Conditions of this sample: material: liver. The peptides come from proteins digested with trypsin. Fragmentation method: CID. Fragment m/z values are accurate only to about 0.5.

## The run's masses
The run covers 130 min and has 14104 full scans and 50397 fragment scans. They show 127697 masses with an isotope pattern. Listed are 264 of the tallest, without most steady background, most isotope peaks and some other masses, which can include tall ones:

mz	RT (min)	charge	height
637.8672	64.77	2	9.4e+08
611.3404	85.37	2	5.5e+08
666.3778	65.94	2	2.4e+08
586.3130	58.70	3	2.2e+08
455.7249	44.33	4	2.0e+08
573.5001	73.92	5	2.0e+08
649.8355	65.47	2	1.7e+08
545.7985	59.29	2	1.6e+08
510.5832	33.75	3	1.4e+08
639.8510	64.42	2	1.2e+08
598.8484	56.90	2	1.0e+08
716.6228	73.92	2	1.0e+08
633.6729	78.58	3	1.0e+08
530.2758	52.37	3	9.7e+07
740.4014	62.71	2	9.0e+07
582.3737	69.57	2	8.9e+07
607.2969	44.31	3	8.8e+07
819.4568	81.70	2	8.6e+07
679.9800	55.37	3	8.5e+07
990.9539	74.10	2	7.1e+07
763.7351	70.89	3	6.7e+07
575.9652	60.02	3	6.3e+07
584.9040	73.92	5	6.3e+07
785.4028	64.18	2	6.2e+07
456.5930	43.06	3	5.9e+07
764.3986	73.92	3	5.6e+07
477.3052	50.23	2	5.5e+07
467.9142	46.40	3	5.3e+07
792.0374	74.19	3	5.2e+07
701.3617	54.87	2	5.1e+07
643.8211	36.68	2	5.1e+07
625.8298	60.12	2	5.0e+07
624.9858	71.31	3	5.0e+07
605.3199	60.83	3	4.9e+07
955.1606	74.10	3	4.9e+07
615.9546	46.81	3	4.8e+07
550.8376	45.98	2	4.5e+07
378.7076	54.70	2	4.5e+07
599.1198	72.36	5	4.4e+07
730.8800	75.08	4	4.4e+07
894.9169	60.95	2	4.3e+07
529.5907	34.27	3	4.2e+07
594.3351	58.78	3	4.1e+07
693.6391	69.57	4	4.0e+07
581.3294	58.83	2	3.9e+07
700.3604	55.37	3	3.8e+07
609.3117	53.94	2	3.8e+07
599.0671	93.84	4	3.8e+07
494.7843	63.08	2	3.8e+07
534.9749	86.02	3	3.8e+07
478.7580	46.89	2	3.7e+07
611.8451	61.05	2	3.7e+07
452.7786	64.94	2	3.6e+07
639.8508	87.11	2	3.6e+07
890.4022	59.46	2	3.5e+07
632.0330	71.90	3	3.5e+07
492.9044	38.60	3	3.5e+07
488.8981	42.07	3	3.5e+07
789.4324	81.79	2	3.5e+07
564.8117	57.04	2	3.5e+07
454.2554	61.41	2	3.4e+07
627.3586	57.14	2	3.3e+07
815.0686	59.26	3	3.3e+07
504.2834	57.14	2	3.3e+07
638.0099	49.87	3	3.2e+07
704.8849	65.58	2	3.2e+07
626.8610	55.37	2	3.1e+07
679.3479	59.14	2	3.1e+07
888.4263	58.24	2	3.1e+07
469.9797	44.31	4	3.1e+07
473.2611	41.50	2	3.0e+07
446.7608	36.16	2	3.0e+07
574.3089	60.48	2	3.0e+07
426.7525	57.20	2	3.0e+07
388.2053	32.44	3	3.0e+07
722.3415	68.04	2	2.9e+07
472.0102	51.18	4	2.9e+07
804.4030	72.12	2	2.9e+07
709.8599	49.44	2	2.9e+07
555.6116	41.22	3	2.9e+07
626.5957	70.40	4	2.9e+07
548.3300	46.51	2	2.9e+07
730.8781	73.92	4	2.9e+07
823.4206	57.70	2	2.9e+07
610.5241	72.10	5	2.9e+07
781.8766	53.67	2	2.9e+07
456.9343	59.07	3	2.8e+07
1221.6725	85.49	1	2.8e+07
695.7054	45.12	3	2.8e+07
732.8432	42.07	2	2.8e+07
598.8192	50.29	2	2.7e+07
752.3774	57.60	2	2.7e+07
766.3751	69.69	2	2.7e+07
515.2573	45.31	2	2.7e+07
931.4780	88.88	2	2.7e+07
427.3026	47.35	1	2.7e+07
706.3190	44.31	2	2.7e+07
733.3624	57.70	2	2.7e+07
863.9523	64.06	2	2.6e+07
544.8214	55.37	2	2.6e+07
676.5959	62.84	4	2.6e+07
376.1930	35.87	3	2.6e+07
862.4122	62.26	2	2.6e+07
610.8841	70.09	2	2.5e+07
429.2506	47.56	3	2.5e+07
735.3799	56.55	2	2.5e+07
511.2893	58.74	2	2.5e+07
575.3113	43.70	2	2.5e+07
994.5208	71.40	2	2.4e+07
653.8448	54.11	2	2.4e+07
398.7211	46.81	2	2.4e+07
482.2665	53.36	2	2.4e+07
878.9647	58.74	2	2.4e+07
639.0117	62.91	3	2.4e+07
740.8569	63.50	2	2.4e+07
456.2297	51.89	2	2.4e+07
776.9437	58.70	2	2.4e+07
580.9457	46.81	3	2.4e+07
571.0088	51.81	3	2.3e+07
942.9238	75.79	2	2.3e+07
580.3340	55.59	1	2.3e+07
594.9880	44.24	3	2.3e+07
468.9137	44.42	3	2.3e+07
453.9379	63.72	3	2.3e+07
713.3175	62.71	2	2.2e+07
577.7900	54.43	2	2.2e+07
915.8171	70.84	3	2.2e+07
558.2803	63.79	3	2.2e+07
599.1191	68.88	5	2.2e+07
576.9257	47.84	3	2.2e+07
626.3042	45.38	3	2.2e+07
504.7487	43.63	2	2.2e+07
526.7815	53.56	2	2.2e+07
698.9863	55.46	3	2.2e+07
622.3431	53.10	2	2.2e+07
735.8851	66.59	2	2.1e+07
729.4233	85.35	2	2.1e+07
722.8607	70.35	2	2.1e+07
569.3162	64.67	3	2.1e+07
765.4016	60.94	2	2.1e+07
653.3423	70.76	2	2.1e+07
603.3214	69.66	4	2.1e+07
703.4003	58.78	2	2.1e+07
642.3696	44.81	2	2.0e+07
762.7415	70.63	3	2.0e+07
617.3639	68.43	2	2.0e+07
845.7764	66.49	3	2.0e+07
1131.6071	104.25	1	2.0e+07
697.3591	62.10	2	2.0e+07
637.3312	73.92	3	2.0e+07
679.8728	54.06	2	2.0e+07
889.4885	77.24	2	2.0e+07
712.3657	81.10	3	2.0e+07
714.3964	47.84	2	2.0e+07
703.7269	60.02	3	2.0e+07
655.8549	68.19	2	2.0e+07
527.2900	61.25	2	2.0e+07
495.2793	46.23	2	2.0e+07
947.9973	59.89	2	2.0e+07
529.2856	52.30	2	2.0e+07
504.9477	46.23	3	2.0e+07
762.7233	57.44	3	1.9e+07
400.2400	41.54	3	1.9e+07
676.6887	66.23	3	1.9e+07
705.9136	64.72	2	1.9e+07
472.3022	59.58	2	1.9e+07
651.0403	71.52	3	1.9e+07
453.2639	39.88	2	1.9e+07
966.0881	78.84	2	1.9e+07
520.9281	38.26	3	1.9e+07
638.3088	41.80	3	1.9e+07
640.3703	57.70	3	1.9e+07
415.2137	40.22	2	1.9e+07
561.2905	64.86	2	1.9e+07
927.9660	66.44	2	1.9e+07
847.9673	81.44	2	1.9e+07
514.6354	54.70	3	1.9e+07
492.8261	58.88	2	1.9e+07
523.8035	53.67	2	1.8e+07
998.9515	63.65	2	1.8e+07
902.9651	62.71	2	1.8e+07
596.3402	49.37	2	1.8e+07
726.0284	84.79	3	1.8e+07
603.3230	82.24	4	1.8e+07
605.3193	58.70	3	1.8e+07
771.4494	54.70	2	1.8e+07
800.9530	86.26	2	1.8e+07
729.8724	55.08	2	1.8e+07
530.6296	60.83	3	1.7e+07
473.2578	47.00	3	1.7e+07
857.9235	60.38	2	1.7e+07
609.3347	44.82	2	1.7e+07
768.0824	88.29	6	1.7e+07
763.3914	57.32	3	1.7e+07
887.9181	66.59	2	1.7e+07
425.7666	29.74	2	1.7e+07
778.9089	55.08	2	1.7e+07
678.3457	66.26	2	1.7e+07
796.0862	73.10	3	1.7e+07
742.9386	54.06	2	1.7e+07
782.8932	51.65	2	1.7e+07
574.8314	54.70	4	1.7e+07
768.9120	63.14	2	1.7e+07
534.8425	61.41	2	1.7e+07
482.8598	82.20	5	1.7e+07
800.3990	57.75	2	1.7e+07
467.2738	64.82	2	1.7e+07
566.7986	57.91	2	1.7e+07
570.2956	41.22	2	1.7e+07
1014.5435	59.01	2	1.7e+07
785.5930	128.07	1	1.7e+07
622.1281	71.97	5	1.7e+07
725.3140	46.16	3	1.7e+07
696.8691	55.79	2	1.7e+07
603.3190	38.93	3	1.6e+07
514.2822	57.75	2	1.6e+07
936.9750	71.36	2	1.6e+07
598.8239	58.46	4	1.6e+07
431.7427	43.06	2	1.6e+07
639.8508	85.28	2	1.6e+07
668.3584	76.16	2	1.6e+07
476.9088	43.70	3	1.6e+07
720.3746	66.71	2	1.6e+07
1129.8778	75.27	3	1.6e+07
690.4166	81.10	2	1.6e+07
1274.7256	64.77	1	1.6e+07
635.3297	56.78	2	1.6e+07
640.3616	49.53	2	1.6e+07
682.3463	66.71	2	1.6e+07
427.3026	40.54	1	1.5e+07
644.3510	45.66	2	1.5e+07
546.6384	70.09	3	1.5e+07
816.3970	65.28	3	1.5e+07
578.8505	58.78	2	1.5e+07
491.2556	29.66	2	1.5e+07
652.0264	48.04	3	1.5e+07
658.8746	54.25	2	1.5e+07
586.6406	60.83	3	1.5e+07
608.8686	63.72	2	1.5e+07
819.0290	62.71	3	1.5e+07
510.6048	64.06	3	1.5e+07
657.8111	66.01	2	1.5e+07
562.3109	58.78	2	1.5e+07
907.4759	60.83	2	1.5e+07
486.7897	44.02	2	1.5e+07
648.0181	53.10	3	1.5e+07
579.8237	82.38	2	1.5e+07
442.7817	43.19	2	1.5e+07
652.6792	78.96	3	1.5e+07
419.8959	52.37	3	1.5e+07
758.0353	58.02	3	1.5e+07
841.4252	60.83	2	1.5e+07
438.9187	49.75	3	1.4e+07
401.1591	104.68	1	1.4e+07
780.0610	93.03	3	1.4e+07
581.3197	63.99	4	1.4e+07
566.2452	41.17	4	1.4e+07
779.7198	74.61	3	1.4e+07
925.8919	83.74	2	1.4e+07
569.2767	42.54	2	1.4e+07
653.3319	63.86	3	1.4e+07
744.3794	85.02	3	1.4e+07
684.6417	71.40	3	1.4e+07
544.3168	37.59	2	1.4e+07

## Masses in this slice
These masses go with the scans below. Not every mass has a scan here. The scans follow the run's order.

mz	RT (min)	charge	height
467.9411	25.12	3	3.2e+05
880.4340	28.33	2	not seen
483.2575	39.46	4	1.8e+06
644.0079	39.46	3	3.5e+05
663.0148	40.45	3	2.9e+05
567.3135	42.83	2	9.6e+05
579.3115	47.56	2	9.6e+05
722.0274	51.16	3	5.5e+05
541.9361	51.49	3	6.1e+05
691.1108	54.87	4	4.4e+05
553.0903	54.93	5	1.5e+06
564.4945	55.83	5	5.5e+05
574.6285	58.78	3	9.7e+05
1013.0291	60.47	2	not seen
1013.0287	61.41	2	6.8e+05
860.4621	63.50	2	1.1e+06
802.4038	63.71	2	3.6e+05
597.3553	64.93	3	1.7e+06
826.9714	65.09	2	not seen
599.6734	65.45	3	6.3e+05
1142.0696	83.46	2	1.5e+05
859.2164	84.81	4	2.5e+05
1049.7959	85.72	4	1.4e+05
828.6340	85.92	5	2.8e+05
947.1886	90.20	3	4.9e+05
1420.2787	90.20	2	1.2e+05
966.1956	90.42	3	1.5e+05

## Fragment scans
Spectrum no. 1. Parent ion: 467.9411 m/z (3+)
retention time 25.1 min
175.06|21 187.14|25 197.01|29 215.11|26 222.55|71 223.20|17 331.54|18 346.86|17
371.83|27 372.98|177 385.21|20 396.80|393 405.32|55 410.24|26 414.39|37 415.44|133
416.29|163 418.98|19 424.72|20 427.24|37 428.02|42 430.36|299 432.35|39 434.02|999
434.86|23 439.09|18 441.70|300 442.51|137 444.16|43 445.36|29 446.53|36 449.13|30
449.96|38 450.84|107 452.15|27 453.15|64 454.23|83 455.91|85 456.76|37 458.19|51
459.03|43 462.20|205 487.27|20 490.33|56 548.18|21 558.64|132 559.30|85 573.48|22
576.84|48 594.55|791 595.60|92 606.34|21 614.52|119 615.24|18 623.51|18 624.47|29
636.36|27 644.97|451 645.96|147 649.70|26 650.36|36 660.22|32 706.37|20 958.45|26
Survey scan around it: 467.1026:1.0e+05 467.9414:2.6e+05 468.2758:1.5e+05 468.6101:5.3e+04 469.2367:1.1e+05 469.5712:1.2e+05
Marked peaks: no assignments
ID: no confident match

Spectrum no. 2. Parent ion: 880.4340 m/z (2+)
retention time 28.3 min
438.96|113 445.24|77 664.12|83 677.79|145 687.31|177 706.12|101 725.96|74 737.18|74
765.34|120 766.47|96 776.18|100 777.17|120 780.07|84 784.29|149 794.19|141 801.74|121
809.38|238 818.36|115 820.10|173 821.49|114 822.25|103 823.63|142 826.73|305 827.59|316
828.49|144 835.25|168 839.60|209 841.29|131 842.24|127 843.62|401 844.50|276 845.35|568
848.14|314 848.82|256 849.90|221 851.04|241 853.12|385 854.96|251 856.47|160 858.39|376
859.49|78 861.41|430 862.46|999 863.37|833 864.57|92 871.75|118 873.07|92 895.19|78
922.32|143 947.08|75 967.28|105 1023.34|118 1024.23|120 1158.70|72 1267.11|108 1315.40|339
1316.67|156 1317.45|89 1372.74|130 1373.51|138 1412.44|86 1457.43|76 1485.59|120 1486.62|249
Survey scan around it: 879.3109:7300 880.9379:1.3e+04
Marked peaks: no assignments
ID: not identified

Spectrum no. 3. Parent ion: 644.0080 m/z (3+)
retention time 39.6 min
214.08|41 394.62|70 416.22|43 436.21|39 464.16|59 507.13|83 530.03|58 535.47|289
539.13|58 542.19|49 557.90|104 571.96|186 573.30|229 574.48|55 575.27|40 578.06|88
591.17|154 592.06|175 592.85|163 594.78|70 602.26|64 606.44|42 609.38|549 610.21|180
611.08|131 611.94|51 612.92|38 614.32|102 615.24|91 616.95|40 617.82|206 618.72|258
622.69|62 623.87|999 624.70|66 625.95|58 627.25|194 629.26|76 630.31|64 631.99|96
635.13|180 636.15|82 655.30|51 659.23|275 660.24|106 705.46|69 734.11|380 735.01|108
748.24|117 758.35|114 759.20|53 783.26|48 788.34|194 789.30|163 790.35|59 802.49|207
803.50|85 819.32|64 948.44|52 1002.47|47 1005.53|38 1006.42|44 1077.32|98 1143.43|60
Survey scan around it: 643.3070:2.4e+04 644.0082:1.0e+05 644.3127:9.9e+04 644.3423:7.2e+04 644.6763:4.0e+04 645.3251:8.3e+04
Marked peaks: 788.34 is y8, 592.06 is y12++, 734.11 is y16++, 802.49 is y17++ +H, 535.47 is y17+++, 573.30 is y18+++ +I, 214.08 is b2 +VN, 464.16 is b4 +IH, 748.24 is b8, 948.44 is b10 +SL, 1005.53 is b11 +G, 571.96 is b12++ +H, 578.06 is y6 or b6
ID: VNIHGGAVSLGHPIGMSGAR [0.90]

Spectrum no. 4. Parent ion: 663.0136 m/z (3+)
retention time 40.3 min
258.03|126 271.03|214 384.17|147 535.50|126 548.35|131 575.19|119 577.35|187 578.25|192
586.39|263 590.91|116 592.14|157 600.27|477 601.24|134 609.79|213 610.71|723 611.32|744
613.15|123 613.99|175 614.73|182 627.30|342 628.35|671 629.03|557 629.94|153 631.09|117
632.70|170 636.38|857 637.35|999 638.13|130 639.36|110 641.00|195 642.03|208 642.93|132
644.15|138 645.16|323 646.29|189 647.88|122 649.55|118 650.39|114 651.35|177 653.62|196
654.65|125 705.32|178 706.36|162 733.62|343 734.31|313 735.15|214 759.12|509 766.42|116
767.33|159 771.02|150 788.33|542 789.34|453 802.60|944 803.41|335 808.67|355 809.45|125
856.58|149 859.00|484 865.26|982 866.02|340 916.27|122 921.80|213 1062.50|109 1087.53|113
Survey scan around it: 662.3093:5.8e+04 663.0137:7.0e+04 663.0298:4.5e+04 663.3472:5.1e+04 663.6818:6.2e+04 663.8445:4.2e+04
Relative to scan 3, the neutral mass is about 57.02 Da heavier. Shared peaks include that scan's y8, y17++ and y17+++. Moved by the same mass, divided by the ion's charge: scan 3's b2 to 271.03, b11 to 1062.50, b12++ to 600.27.
Marked peaks: 788.33 is y8, 548.35 is y11++ +LGH, 802.60 is y17++, 535.50 is y17+++, 859.00 is y18++ +I, 916.27 is y19++ +N, 611.32 is y19+++, 271.03 is b2 +(cam)-VN, 384.17 is b3 +I, 1062.50 is b11, 600.27 is b12++ +H, 578.25 is y6 or b5, 705.32 is y15++ or b14++, 733.62 is y16++ or b15++
ID: (cam)-VNIHGGAVSLGHPIGMSGAR [0.80]; else another sequence or form [0.20]

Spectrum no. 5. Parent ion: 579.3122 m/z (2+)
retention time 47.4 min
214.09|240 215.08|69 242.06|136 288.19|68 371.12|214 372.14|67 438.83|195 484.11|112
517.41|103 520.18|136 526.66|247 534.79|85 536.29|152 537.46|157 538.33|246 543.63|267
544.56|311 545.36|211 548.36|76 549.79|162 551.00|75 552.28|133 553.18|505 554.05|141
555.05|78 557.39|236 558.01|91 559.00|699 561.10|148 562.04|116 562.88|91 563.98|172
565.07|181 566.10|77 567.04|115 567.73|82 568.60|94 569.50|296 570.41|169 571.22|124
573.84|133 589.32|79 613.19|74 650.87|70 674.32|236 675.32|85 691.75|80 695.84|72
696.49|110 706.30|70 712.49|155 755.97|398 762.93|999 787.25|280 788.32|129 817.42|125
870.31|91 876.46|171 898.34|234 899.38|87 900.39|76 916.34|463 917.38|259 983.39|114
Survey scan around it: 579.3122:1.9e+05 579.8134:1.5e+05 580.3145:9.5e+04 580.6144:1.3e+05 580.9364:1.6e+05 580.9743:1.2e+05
Marked peaks: 288.19 is y2 +LR, 674.32 is y5 +EQE, 787.25 is y6 +L, 916.34 is y7 +E, 242.06 is b2 +(cam)-AL, 371.12 is b3 +E, 484.11 is b4 +L, 613.19 is b5 +E, 870.31 is b7 +QE, 983.39 is b8 +L, 214.09 is a2, 372.14 is b3 iso1, 675.32 is y5 iso1, 788.32 is y6 iso1, 917.38 is y7 iso1
ID: (cam)-ALELEQELR [0.55]; else another sequence or form [0.45]

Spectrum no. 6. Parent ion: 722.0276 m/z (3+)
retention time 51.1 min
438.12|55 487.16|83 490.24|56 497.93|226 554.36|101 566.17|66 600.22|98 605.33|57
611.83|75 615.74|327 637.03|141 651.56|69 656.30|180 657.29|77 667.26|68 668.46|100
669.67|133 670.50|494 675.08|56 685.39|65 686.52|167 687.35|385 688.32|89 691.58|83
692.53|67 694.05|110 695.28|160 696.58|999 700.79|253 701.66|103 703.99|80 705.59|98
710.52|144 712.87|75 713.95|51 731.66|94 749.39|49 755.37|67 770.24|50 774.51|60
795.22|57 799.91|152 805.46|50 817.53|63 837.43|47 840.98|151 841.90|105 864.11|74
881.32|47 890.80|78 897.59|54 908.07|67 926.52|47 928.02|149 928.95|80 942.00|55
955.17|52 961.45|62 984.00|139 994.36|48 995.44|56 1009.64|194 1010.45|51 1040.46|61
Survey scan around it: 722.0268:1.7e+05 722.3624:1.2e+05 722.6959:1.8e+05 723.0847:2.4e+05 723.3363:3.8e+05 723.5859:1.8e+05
Marked peaks: 438.12 is y3 +QYK, 566.17 is y4 +Q, 667.26 is y5 +T, 656.30 is b5, 881.32 is b7 +PQ, 994.36 is b8 +I, 497.93 is b8++, 554.36 is b9++ +L, 611.83 is b10++ +D, 685.39 is b11++ +F, 749.39 is b12++ +Q, 799.91 is b13++ +T, 928.02 is b15++ +QQ, 1009.64 is b16++ +Y, 657.29 is b5 iso1
ID: (cam)-RSEPEPQILDFQTQQYK [0.70]; else another sequence or form [0.30]

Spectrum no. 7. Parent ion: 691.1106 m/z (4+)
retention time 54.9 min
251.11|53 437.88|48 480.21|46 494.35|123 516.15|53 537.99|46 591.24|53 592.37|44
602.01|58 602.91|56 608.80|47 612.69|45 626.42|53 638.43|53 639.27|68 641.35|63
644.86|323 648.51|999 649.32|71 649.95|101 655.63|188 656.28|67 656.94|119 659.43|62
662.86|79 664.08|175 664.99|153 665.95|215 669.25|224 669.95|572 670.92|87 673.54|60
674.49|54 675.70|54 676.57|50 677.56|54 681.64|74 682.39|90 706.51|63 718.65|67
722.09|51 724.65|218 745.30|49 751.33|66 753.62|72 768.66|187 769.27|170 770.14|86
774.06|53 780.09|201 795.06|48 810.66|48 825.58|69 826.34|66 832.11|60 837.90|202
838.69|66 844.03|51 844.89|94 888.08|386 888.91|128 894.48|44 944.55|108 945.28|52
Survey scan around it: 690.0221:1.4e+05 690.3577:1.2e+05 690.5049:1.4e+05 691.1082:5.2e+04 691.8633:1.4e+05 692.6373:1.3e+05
Marked peaks: 649.95 is y10++, 706.51 is y11++ +L, 780.09 is y12++ +F, 844.89 is y13++ +E, 888.08 is y14++ +S, 944.55 is y15++ +L, 724.65 is y17+++ +PW, 837.90 is y20+++ +KPD, 251.11 is b2 +IH, 591.24 is b5 +KPD, 494.35 is b8++ +PWL
ID: IHKPDPWLSEFLSQYRETHHIK [0.90]

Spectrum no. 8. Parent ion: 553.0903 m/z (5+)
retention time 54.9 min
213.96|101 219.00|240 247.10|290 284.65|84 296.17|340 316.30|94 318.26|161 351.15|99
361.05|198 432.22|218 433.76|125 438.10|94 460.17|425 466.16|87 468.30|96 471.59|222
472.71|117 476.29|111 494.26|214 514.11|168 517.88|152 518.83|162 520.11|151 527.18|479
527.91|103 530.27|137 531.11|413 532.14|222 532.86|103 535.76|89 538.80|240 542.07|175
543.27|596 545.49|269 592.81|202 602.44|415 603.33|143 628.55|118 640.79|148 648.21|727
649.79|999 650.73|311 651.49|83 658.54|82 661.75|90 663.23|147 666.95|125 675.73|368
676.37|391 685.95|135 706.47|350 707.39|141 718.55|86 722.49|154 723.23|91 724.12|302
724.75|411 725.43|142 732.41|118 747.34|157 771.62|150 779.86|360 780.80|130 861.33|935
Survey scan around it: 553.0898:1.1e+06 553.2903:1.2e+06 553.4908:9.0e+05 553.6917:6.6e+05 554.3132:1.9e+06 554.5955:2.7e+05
The same neutral mass as scan 7, at another charge and at about the same time. Recurring here: scan 7's b8++, y10++, y11++, y12++ and y17+++.
Marked peaks: 649.79 is y10++, 706.47 is y11++ +L, 779.86 is y12++ +F, 724.75 is y17+++, 476.29 is b4, 296.17 is b5++ +D, 494.26 is b8++ +PWL, 602.44 is b10++ +SE, 675.73 is b11++ +F, 732.41 is b12++ +L, 747.34 is y6-NH3, 351.15 is a3, 666.95 is b11-H2O++ or b16+++
ID: IHKPDPWLSEFLSQYRETHHIK [0.99]

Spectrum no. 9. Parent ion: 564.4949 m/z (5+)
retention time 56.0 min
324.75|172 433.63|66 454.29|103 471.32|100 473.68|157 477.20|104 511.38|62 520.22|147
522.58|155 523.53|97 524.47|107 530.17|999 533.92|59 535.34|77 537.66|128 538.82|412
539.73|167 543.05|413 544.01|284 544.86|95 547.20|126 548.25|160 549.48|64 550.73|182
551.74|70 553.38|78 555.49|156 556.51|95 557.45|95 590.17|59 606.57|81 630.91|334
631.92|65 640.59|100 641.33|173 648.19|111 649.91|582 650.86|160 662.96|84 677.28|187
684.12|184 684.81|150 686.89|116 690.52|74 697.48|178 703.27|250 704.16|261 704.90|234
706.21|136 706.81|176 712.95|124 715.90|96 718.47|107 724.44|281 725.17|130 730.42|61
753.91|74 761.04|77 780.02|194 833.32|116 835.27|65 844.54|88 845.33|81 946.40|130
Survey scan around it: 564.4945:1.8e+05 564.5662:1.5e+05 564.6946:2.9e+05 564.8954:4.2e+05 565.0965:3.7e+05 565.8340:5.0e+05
Marked peaks: 649.91 is y10++, 780.02 is y12++ +FL, 844.54 is y13++ +E, 324.75 is b5++, 630.91 is b10++, 761.04 is b12++ +FL
ID: (cam)-IHKPDPWLSEFLSQYRETHHIK [0.25]; else IH(cam)KPDPWLSEFLSQYRETHHIK [0.05]; else another sequence or form [0.70]
Positional isomers that this scan does not fully resolve.

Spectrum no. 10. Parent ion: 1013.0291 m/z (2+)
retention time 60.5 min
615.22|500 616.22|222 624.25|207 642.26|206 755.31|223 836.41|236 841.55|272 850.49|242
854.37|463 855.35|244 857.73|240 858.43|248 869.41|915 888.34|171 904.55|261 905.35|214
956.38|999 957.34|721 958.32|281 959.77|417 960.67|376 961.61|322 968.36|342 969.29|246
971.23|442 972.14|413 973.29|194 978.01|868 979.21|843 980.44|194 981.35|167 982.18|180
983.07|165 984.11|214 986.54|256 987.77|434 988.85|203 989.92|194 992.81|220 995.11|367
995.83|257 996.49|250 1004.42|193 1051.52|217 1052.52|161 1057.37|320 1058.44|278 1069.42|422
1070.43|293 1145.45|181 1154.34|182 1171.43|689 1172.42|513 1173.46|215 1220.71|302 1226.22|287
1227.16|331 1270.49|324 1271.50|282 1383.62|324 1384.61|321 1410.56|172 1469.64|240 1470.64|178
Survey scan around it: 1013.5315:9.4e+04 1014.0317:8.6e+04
Marked peaks: no assignments
ID: not identified

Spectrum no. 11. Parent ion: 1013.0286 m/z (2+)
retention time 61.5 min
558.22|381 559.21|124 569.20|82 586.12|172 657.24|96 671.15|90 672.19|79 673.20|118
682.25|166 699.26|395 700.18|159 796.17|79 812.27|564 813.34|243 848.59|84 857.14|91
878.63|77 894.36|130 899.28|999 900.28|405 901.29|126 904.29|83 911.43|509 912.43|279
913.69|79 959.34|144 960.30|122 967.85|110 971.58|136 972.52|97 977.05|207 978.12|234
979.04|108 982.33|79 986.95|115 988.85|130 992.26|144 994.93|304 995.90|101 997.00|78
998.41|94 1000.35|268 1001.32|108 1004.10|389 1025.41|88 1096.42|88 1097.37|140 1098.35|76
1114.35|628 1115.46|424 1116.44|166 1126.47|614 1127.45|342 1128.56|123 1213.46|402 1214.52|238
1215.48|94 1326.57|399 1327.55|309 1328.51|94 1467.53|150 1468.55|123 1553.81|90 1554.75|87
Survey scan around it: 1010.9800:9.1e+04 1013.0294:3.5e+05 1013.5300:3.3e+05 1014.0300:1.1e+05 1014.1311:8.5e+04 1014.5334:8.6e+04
Marked peaks: 558.22 is y5, 673.20 is y6 +D, 899.28 is y8 +PE, 1000.35 is y9 +T, 1114.35 is y10 +N, 1213.46 is y11 +V, 1326.57 is y12 +L, 1553.81 is y15 +GGI, 586.12 is b6, 699.26 is b7 +I, 812.27 is b8 +L, 911.43 is b9 +V, 1025.41 is b10 +N, 1126.47 is b11 +T, 1467.53 is b14 +PED, 982.33 is y9-H2O, 1096.42 is y10-H2O, 1097.37 is y10-NH3, 671.15 is a7, 1004.10 is precursor-H2O++, 559.21 is y5 iso1, 700.18 is b7 iso1, 813.34 is b8 iso1, 900.28 is y8 iso1, 912.43 is b9 iso1, 1001.32 is y9 iso1, 1098.35 is y10-NH3 iso1, 1115.46 is y10 iso1, 1127.45 is b11 iso1, 1214.52 is y11 iso1, 1327.55 is y12 iso1, 1468.55 is b14 iso1, 1554.75 is y15 iso1
ID: (cam)-ATEIGGILVNTPEDPNLSK [0.65]; else another sequence or form [0.35]

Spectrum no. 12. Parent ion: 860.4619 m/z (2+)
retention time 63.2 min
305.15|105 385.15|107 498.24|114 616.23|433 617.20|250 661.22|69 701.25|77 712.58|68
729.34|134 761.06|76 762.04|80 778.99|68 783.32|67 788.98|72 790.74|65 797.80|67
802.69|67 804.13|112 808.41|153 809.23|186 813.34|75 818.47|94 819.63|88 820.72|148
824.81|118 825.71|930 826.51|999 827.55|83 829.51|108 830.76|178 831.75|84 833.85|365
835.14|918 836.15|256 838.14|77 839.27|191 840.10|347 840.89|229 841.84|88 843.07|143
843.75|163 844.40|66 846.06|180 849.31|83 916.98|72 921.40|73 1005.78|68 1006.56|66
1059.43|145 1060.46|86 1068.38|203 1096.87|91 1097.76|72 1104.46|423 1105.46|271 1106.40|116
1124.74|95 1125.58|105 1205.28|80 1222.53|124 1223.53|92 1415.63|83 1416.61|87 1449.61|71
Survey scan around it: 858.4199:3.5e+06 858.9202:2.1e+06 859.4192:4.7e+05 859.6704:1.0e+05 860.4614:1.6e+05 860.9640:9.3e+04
Marked peaks: 305.15 is y3 +SAK, 616.23 is y6 +PDV, 729.34 is y7 +L, 1059.43 is y10 +DTN, 1222.53 is y11 +Y, 385.15 is b3 +(cam)-TII, 498.24 is b4 +L, 661.22 is b5 +Y, 1104.46 is b9, 1415.63 is b12 +PDV, 1060.46 is y10 iso1, 1105.46 is b9 iso1, 1223.53 is y11 iso1, 1416.61 is b12 iso1
ID: (cam)-TIILYDTNLPDVSAK [0.70]; else another sequence or form [0.30]

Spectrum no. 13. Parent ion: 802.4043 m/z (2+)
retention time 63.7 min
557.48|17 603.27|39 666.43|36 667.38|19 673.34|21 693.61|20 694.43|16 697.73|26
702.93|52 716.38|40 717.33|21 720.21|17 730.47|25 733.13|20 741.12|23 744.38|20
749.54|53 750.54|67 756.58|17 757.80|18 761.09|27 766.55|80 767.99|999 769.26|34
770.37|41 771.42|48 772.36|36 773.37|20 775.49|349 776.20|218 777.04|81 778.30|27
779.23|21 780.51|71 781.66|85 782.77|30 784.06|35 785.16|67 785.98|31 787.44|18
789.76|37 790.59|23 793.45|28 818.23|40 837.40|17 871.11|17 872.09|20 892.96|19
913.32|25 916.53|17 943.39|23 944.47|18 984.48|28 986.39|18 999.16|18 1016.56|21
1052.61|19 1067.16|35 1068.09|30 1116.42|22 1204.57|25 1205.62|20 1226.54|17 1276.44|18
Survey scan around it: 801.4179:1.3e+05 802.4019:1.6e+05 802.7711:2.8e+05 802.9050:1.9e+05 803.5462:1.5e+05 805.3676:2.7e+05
Marked peaks: 603.27 is y5, 716.38 is y6 +L, 943.39 is y8 +NL, 1204.57 is y10 +NM(ox), 775.49 is b7, 1116.42 is b10 +LLD, 984.48 is b9-NH3, 717.33 is y6 iso1, 1205.62 is y10 iso1
ID: AQEANM(ox)NLLDEVLK [0.99]

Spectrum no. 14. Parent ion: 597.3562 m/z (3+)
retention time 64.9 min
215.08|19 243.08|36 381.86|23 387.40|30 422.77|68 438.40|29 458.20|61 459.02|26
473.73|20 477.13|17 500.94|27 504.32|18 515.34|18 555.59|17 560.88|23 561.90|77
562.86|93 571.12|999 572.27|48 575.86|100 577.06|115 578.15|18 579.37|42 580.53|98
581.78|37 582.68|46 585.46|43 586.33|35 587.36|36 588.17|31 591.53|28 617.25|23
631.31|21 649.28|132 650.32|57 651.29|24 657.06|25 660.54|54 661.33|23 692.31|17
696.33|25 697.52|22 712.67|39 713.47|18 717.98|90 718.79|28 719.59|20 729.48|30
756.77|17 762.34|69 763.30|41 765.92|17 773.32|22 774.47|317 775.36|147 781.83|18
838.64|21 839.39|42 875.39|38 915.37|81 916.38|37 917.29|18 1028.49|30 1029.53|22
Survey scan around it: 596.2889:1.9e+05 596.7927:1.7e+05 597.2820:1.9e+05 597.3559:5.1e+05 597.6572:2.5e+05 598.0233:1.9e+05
Marked peaks: 649.28 is y6, 762.34 is y7 +L, 875.39 is y8 +I, 438.40 is y8++, 473.73 is y9++ +A, 773.32 is b6, 915.37 is b8 +AA, 458.20 is b8++, 1028.49 is b9 +I, 571.12 is b10++ +L, 631.31 is y6-H2O, 650.32 is y6 iso1, 763.30 is y7 iso1, 916.38 is b8 iso1, 1029.53 is b9 iso1
ID: (cam)-LRYGLLAAILGDKTTK [0.55]; else another sequence or form [0.45]

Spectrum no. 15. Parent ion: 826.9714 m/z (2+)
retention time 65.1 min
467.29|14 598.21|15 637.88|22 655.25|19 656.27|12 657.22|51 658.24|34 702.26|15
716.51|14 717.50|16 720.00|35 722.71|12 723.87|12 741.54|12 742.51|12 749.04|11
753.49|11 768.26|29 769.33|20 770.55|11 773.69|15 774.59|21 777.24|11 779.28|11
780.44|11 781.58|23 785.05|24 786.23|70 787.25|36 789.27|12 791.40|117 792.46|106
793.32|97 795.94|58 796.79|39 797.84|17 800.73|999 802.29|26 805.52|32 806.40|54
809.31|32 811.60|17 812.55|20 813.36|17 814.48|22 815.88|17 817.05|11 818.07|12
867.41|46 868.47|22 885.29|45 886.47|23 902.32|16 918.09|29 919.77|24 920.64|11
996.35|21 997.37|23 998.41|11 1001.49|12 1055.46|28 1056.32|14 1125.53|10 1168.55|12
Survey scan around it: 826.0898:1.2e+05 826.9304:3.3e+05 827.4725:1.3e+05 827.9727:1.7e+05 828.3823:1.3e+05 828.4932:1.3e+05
Marked peaks: 657.22 is y6, 786.23 is y7 +E, 885.29 is y8 +V, 1055.46 is y10 +GL, 996.35 is b9, 787.25 is y7 iso1, 886.47 is y8 iso1, 1056.32 is y10 iso1
ID: (cam)-VQTVLGLVEPSQLGR [0.40]; else another sequence or form [0.60]

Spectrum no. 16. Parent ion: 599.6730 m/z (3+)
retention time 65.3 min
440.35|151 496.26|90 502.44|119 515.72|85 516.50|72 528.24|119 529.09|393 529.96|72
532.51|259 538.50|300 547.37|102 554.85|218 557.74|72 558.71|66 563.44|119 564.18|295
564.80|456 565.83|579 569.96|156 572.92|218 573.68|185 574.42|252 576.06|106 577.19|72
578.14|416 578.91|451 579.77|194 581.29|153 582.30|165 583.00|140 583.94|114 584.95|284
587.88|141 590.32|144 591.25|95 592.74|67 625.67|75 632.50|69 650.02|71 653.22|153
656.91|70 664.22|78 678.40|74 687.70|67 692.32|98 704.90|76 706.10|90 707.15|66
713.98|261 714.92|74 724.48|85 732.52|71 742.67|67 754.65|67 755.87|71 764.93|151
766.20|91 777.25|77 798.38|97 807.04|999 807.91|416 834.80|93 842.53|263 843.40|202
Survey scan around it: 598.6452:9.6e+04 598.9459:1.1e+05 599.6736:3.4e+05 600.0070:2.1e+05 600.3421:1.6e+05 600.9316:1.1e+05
Marked peaks: 653.22 is y5, 440.35 is y7++ +LI, 576.06 is y9++ +RD, 632.50 is y10++ +L, 713.98 is y11++ +Y, 807.04 is y12++ +W, 538.50 is y12+++, 842.53 is y13++ +A, 572.92 is b9++
ID: IAWYLRDLISKYQK [0.99]

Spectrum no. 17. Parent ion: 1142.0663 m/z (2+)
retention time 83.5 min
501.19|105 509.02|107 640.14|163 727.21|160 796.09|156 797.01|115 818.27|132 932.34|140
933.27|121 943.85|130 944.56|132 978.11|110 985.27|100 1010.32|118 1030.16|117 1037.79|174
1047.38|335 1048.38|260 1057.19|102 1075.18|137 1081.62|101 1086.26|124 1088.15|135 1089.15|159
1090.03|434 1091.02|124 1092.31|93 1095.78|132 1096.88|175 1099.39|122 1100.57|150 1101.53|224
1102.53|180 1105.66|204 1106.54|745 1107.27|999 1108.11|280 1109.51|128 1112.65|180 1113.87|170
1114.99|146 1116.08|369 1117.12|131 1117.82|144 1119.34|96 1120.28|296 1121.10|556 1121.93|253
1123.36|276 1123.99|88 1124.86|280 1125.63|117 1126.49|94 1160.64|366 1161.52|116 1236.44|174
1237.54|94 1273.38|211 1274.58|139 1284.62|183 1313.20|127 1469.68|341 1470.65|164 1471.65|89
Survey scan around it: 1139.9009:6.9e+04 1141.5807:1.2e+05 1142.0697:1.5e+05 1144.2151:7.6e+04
Marked peaks: 509.02 is y5, 818.27 is y8 +PVL, 932.34 is y9 +N, 1047.38 is y10 +D, 1160.64 is y11 +L, 1469.68 is y14 +PVL, 943.85 is y18++, 640.14 is b5, 727.21 is b6 +S, 1010.32 is b9 +SPV, 1123.36 is b10 +L, 1236.44 is b11 +L, 1048.38 is y10 iso1, 1161.52 is y11 iso1, 1237.54 is b11 iso1, 1470.65 is y14 iso1
ID: (pyro)-QWVDQSSPVLLDNPVLGSM(ox)AK [0.99]

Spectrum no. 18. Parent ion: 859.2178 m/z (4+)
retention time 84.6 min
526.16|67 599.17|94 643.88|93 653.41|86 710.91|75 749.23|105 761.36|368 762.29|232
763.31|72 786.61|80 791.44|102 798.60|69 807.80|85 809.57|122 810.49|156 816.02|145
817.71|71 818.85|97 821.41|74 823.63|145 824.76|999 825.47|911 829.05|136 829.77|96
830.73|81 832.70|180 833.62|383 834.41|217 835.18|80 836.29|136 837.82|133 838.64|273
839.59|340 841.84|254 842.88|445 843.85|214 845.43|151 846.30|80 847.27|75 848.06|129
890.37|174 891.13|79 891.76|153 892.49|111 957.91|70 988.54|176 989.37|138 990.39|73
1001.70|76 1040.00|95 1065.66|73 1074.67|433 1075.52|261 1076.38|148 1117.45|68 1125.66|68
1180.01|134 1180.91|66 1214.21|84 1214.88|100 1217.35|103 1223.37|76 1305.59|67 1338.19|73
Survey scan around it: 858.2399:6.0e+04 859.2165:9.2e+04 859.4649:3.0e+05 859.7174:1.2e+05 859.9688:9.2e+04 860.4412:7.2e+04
Marked peaks: no assignments
ID: no reliable match

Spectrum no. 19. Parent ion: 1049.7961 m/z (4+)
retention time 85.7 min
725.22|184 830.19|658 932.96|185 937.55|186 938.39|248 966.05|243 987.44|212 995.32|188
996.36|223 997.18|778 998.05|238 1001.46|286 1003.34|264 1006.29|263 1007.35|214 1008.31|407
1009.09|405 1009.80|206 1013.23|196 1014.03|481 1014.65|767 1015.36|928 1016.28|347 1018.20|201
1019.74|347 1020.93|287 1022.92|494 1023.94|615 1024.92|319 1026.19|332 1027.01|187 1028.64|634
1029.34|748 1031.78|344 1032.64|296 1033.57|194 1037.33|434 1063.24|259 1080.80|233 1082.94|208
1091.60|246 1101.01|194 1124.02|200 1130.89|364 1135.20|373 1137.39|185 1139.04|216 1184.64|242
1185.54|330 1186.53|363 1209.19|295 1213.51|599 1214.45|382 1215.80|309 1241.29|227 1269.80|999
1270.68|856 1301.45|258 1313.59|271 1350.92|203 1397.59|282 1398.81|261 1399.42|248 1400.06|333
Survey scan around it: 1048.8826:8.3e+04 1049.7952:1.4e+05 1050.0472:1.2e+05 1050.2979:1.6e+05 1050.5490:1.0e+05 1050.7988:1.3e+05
Marked peaks: no assignments
ID: unassigned

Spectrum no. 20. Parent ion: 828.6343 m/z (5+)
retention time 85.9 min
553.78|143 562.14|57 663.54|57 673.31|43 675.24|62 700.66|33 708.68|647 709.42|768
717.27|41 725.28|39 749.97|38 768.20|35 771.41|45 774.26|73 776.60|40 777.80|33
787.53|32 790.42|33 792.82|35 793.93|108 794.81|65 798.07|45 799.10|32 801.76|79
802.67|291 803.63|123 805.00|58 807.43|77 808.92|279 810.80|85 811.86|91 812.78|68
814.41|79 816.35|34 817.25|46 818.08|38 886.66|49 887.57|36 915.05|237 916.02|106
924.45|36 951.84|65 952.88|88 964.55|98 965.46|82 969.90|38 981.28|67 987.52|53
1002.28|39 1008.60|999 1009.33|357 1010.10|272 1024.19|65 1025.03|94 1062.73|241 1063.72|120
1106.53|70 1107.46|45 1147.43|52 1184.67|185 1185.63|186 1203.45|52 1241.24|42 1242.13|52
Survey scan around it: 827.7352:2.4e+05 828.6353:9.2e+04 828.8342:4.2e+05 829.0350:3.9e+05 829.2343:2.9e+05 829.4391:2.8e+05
Marked peaks: 915.05 is y16++, 1062.73 is y19++ +PVV, 708.68 is y19+++, 1008.60 is b19++, 1106.53 is b21++ +PV, 1184.67 is b23++ +VG, 1241.24 is b24++ +I
ID: AFITHGGTNGIYEAIYHGIPVVGIPLFGDQYDNIVHLK [0.90]

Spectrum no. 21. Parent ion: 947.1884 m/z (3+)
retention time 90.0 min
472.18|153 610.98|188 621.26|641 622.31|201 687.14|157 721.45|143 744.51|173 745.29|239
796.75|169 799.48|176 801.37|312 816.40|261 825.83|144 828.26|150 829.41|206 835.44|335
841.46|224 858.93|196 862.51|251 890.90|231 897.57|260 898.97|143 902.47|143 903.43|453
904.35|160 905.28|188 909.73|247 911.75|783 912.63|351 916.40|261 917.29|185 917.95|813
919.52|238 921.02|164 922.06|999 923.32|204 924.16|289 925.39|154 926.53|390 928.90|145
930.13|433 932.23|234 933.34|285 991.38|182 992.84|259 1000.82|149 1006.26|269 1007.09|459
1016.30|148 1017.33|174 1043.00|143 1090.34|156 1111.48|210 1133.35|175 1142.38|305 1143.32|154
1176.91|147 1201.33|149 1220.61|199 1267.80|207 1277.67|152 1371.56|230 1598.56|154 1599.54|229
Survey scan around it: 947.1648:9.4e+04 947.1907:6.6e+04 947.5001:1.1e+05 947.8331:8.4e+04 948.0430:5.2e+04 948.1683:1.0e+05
Marked peaks: 472.18 is y4, 1090.34 is y9, 745.29 is y13++, 1142.38 is y21++, 828.26 is b8, 1267.80 is b24-H2O++, 801.37 is y7 or y14++, 1220.61 is b12-H2O or b23++
ID: VQELSLSAPLTVLPTVTC(cam)EDTIAILR [0.90]

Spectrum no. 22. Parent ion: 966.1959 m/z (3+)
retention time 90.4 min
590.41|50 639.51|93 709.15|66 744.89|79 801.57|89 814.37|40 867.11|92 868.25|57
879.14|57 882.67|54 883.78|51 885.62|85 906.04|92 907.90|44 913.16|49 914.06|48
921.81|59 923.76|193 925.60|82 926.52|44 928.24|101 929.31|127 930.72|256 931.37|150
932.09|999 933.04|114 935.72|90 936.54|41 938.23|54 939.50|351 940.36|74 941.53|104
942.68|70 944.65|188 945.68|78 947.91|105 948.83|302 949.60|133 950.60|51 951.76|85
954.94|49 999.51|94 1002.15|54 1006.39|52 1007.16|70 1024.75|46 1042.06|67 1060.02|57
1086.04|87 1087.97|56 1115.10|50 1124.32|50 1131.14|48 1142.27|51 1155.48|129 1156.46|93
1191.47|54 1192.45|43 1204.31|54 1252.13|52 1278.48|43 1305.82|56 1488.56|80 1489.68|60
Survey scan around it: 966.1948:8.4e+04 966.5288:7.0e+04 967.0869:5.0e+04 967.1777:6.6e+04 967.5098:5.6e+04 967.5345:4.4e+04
Marked peaks: 930.72 is y8, 1086.04 is y20++, 1142.27 is y21++ +L, 885.62 is b8, 801.57 is y7 or y14++
ID: (cam)-VQELSLSAPLTVLPTVTC(cam)EDTIAILR [0.35]; else another sequence or form [0.65]

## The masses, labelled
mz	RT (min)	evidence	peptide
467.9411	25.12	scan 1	unknown
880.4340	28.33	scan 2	unknown
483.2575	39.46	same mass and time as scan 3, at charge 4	VNIHGGAVSLGHPIGMSGAR
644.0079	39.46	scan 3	VNIHGGAVSLGHPIGMSGAR
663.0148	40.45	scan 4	(cam)-VNIHGGAVSLGHPIGMSGAR (uncertain)
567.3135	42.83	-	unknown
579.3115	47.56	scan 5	(cam)-ALELEQELR (uncertain)
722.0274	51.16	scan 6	(cam)-RSEPEPQILDFQTQQYK (uncertain)
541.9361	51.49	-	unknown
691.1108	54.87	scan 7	IHKPDPWLSEFLSQYRETHHIK
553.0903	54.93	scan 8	IHKPDPWLSEFLSQYRETHHIK
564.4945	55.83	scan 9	(cam)-IHKPDPWLSEFLSQYRETHHIK (only a guess)
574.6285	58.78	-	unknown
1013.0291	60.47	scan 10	unknown
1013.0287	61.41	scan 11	(cam)-ATEIGGILVNTPEDPNLSK (uncertain)
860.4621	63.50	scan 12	(cam)-TIILYDTNLPDVSAK (uncertain)
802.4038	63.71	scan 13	AQEANM(ox)NLLDEVLK
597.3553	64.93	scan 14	(cam)-LRYGLLAAILGDKTTK (uncertain)
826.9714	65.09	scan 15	(cam)-VQTVLGLVEPSQLGR (only a guess)
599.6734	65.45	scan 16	IAWYLRDLISKYQK
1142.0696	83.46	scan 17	(pyro)-QWVDQSSPVLLDNPVLGSM(ox)AK
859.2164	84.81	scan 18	unknown
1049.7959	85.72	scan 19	unknown
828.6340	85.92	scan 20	AFITHGGTNGIYEAIYHGIPVVGIPLFGDQYDNIVHLK
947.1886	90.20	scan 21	VQELSLSAPLTVLPTVTC(cam)EDTIAILR
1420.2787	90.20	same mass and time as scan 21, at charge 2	VQELSLSAPLTVLPTVTC(cam)EDTIAILR
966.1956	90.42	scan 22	(cam)-VQELSLSAPLTVLPTVTC(cam)EDTIAILR (only a guess)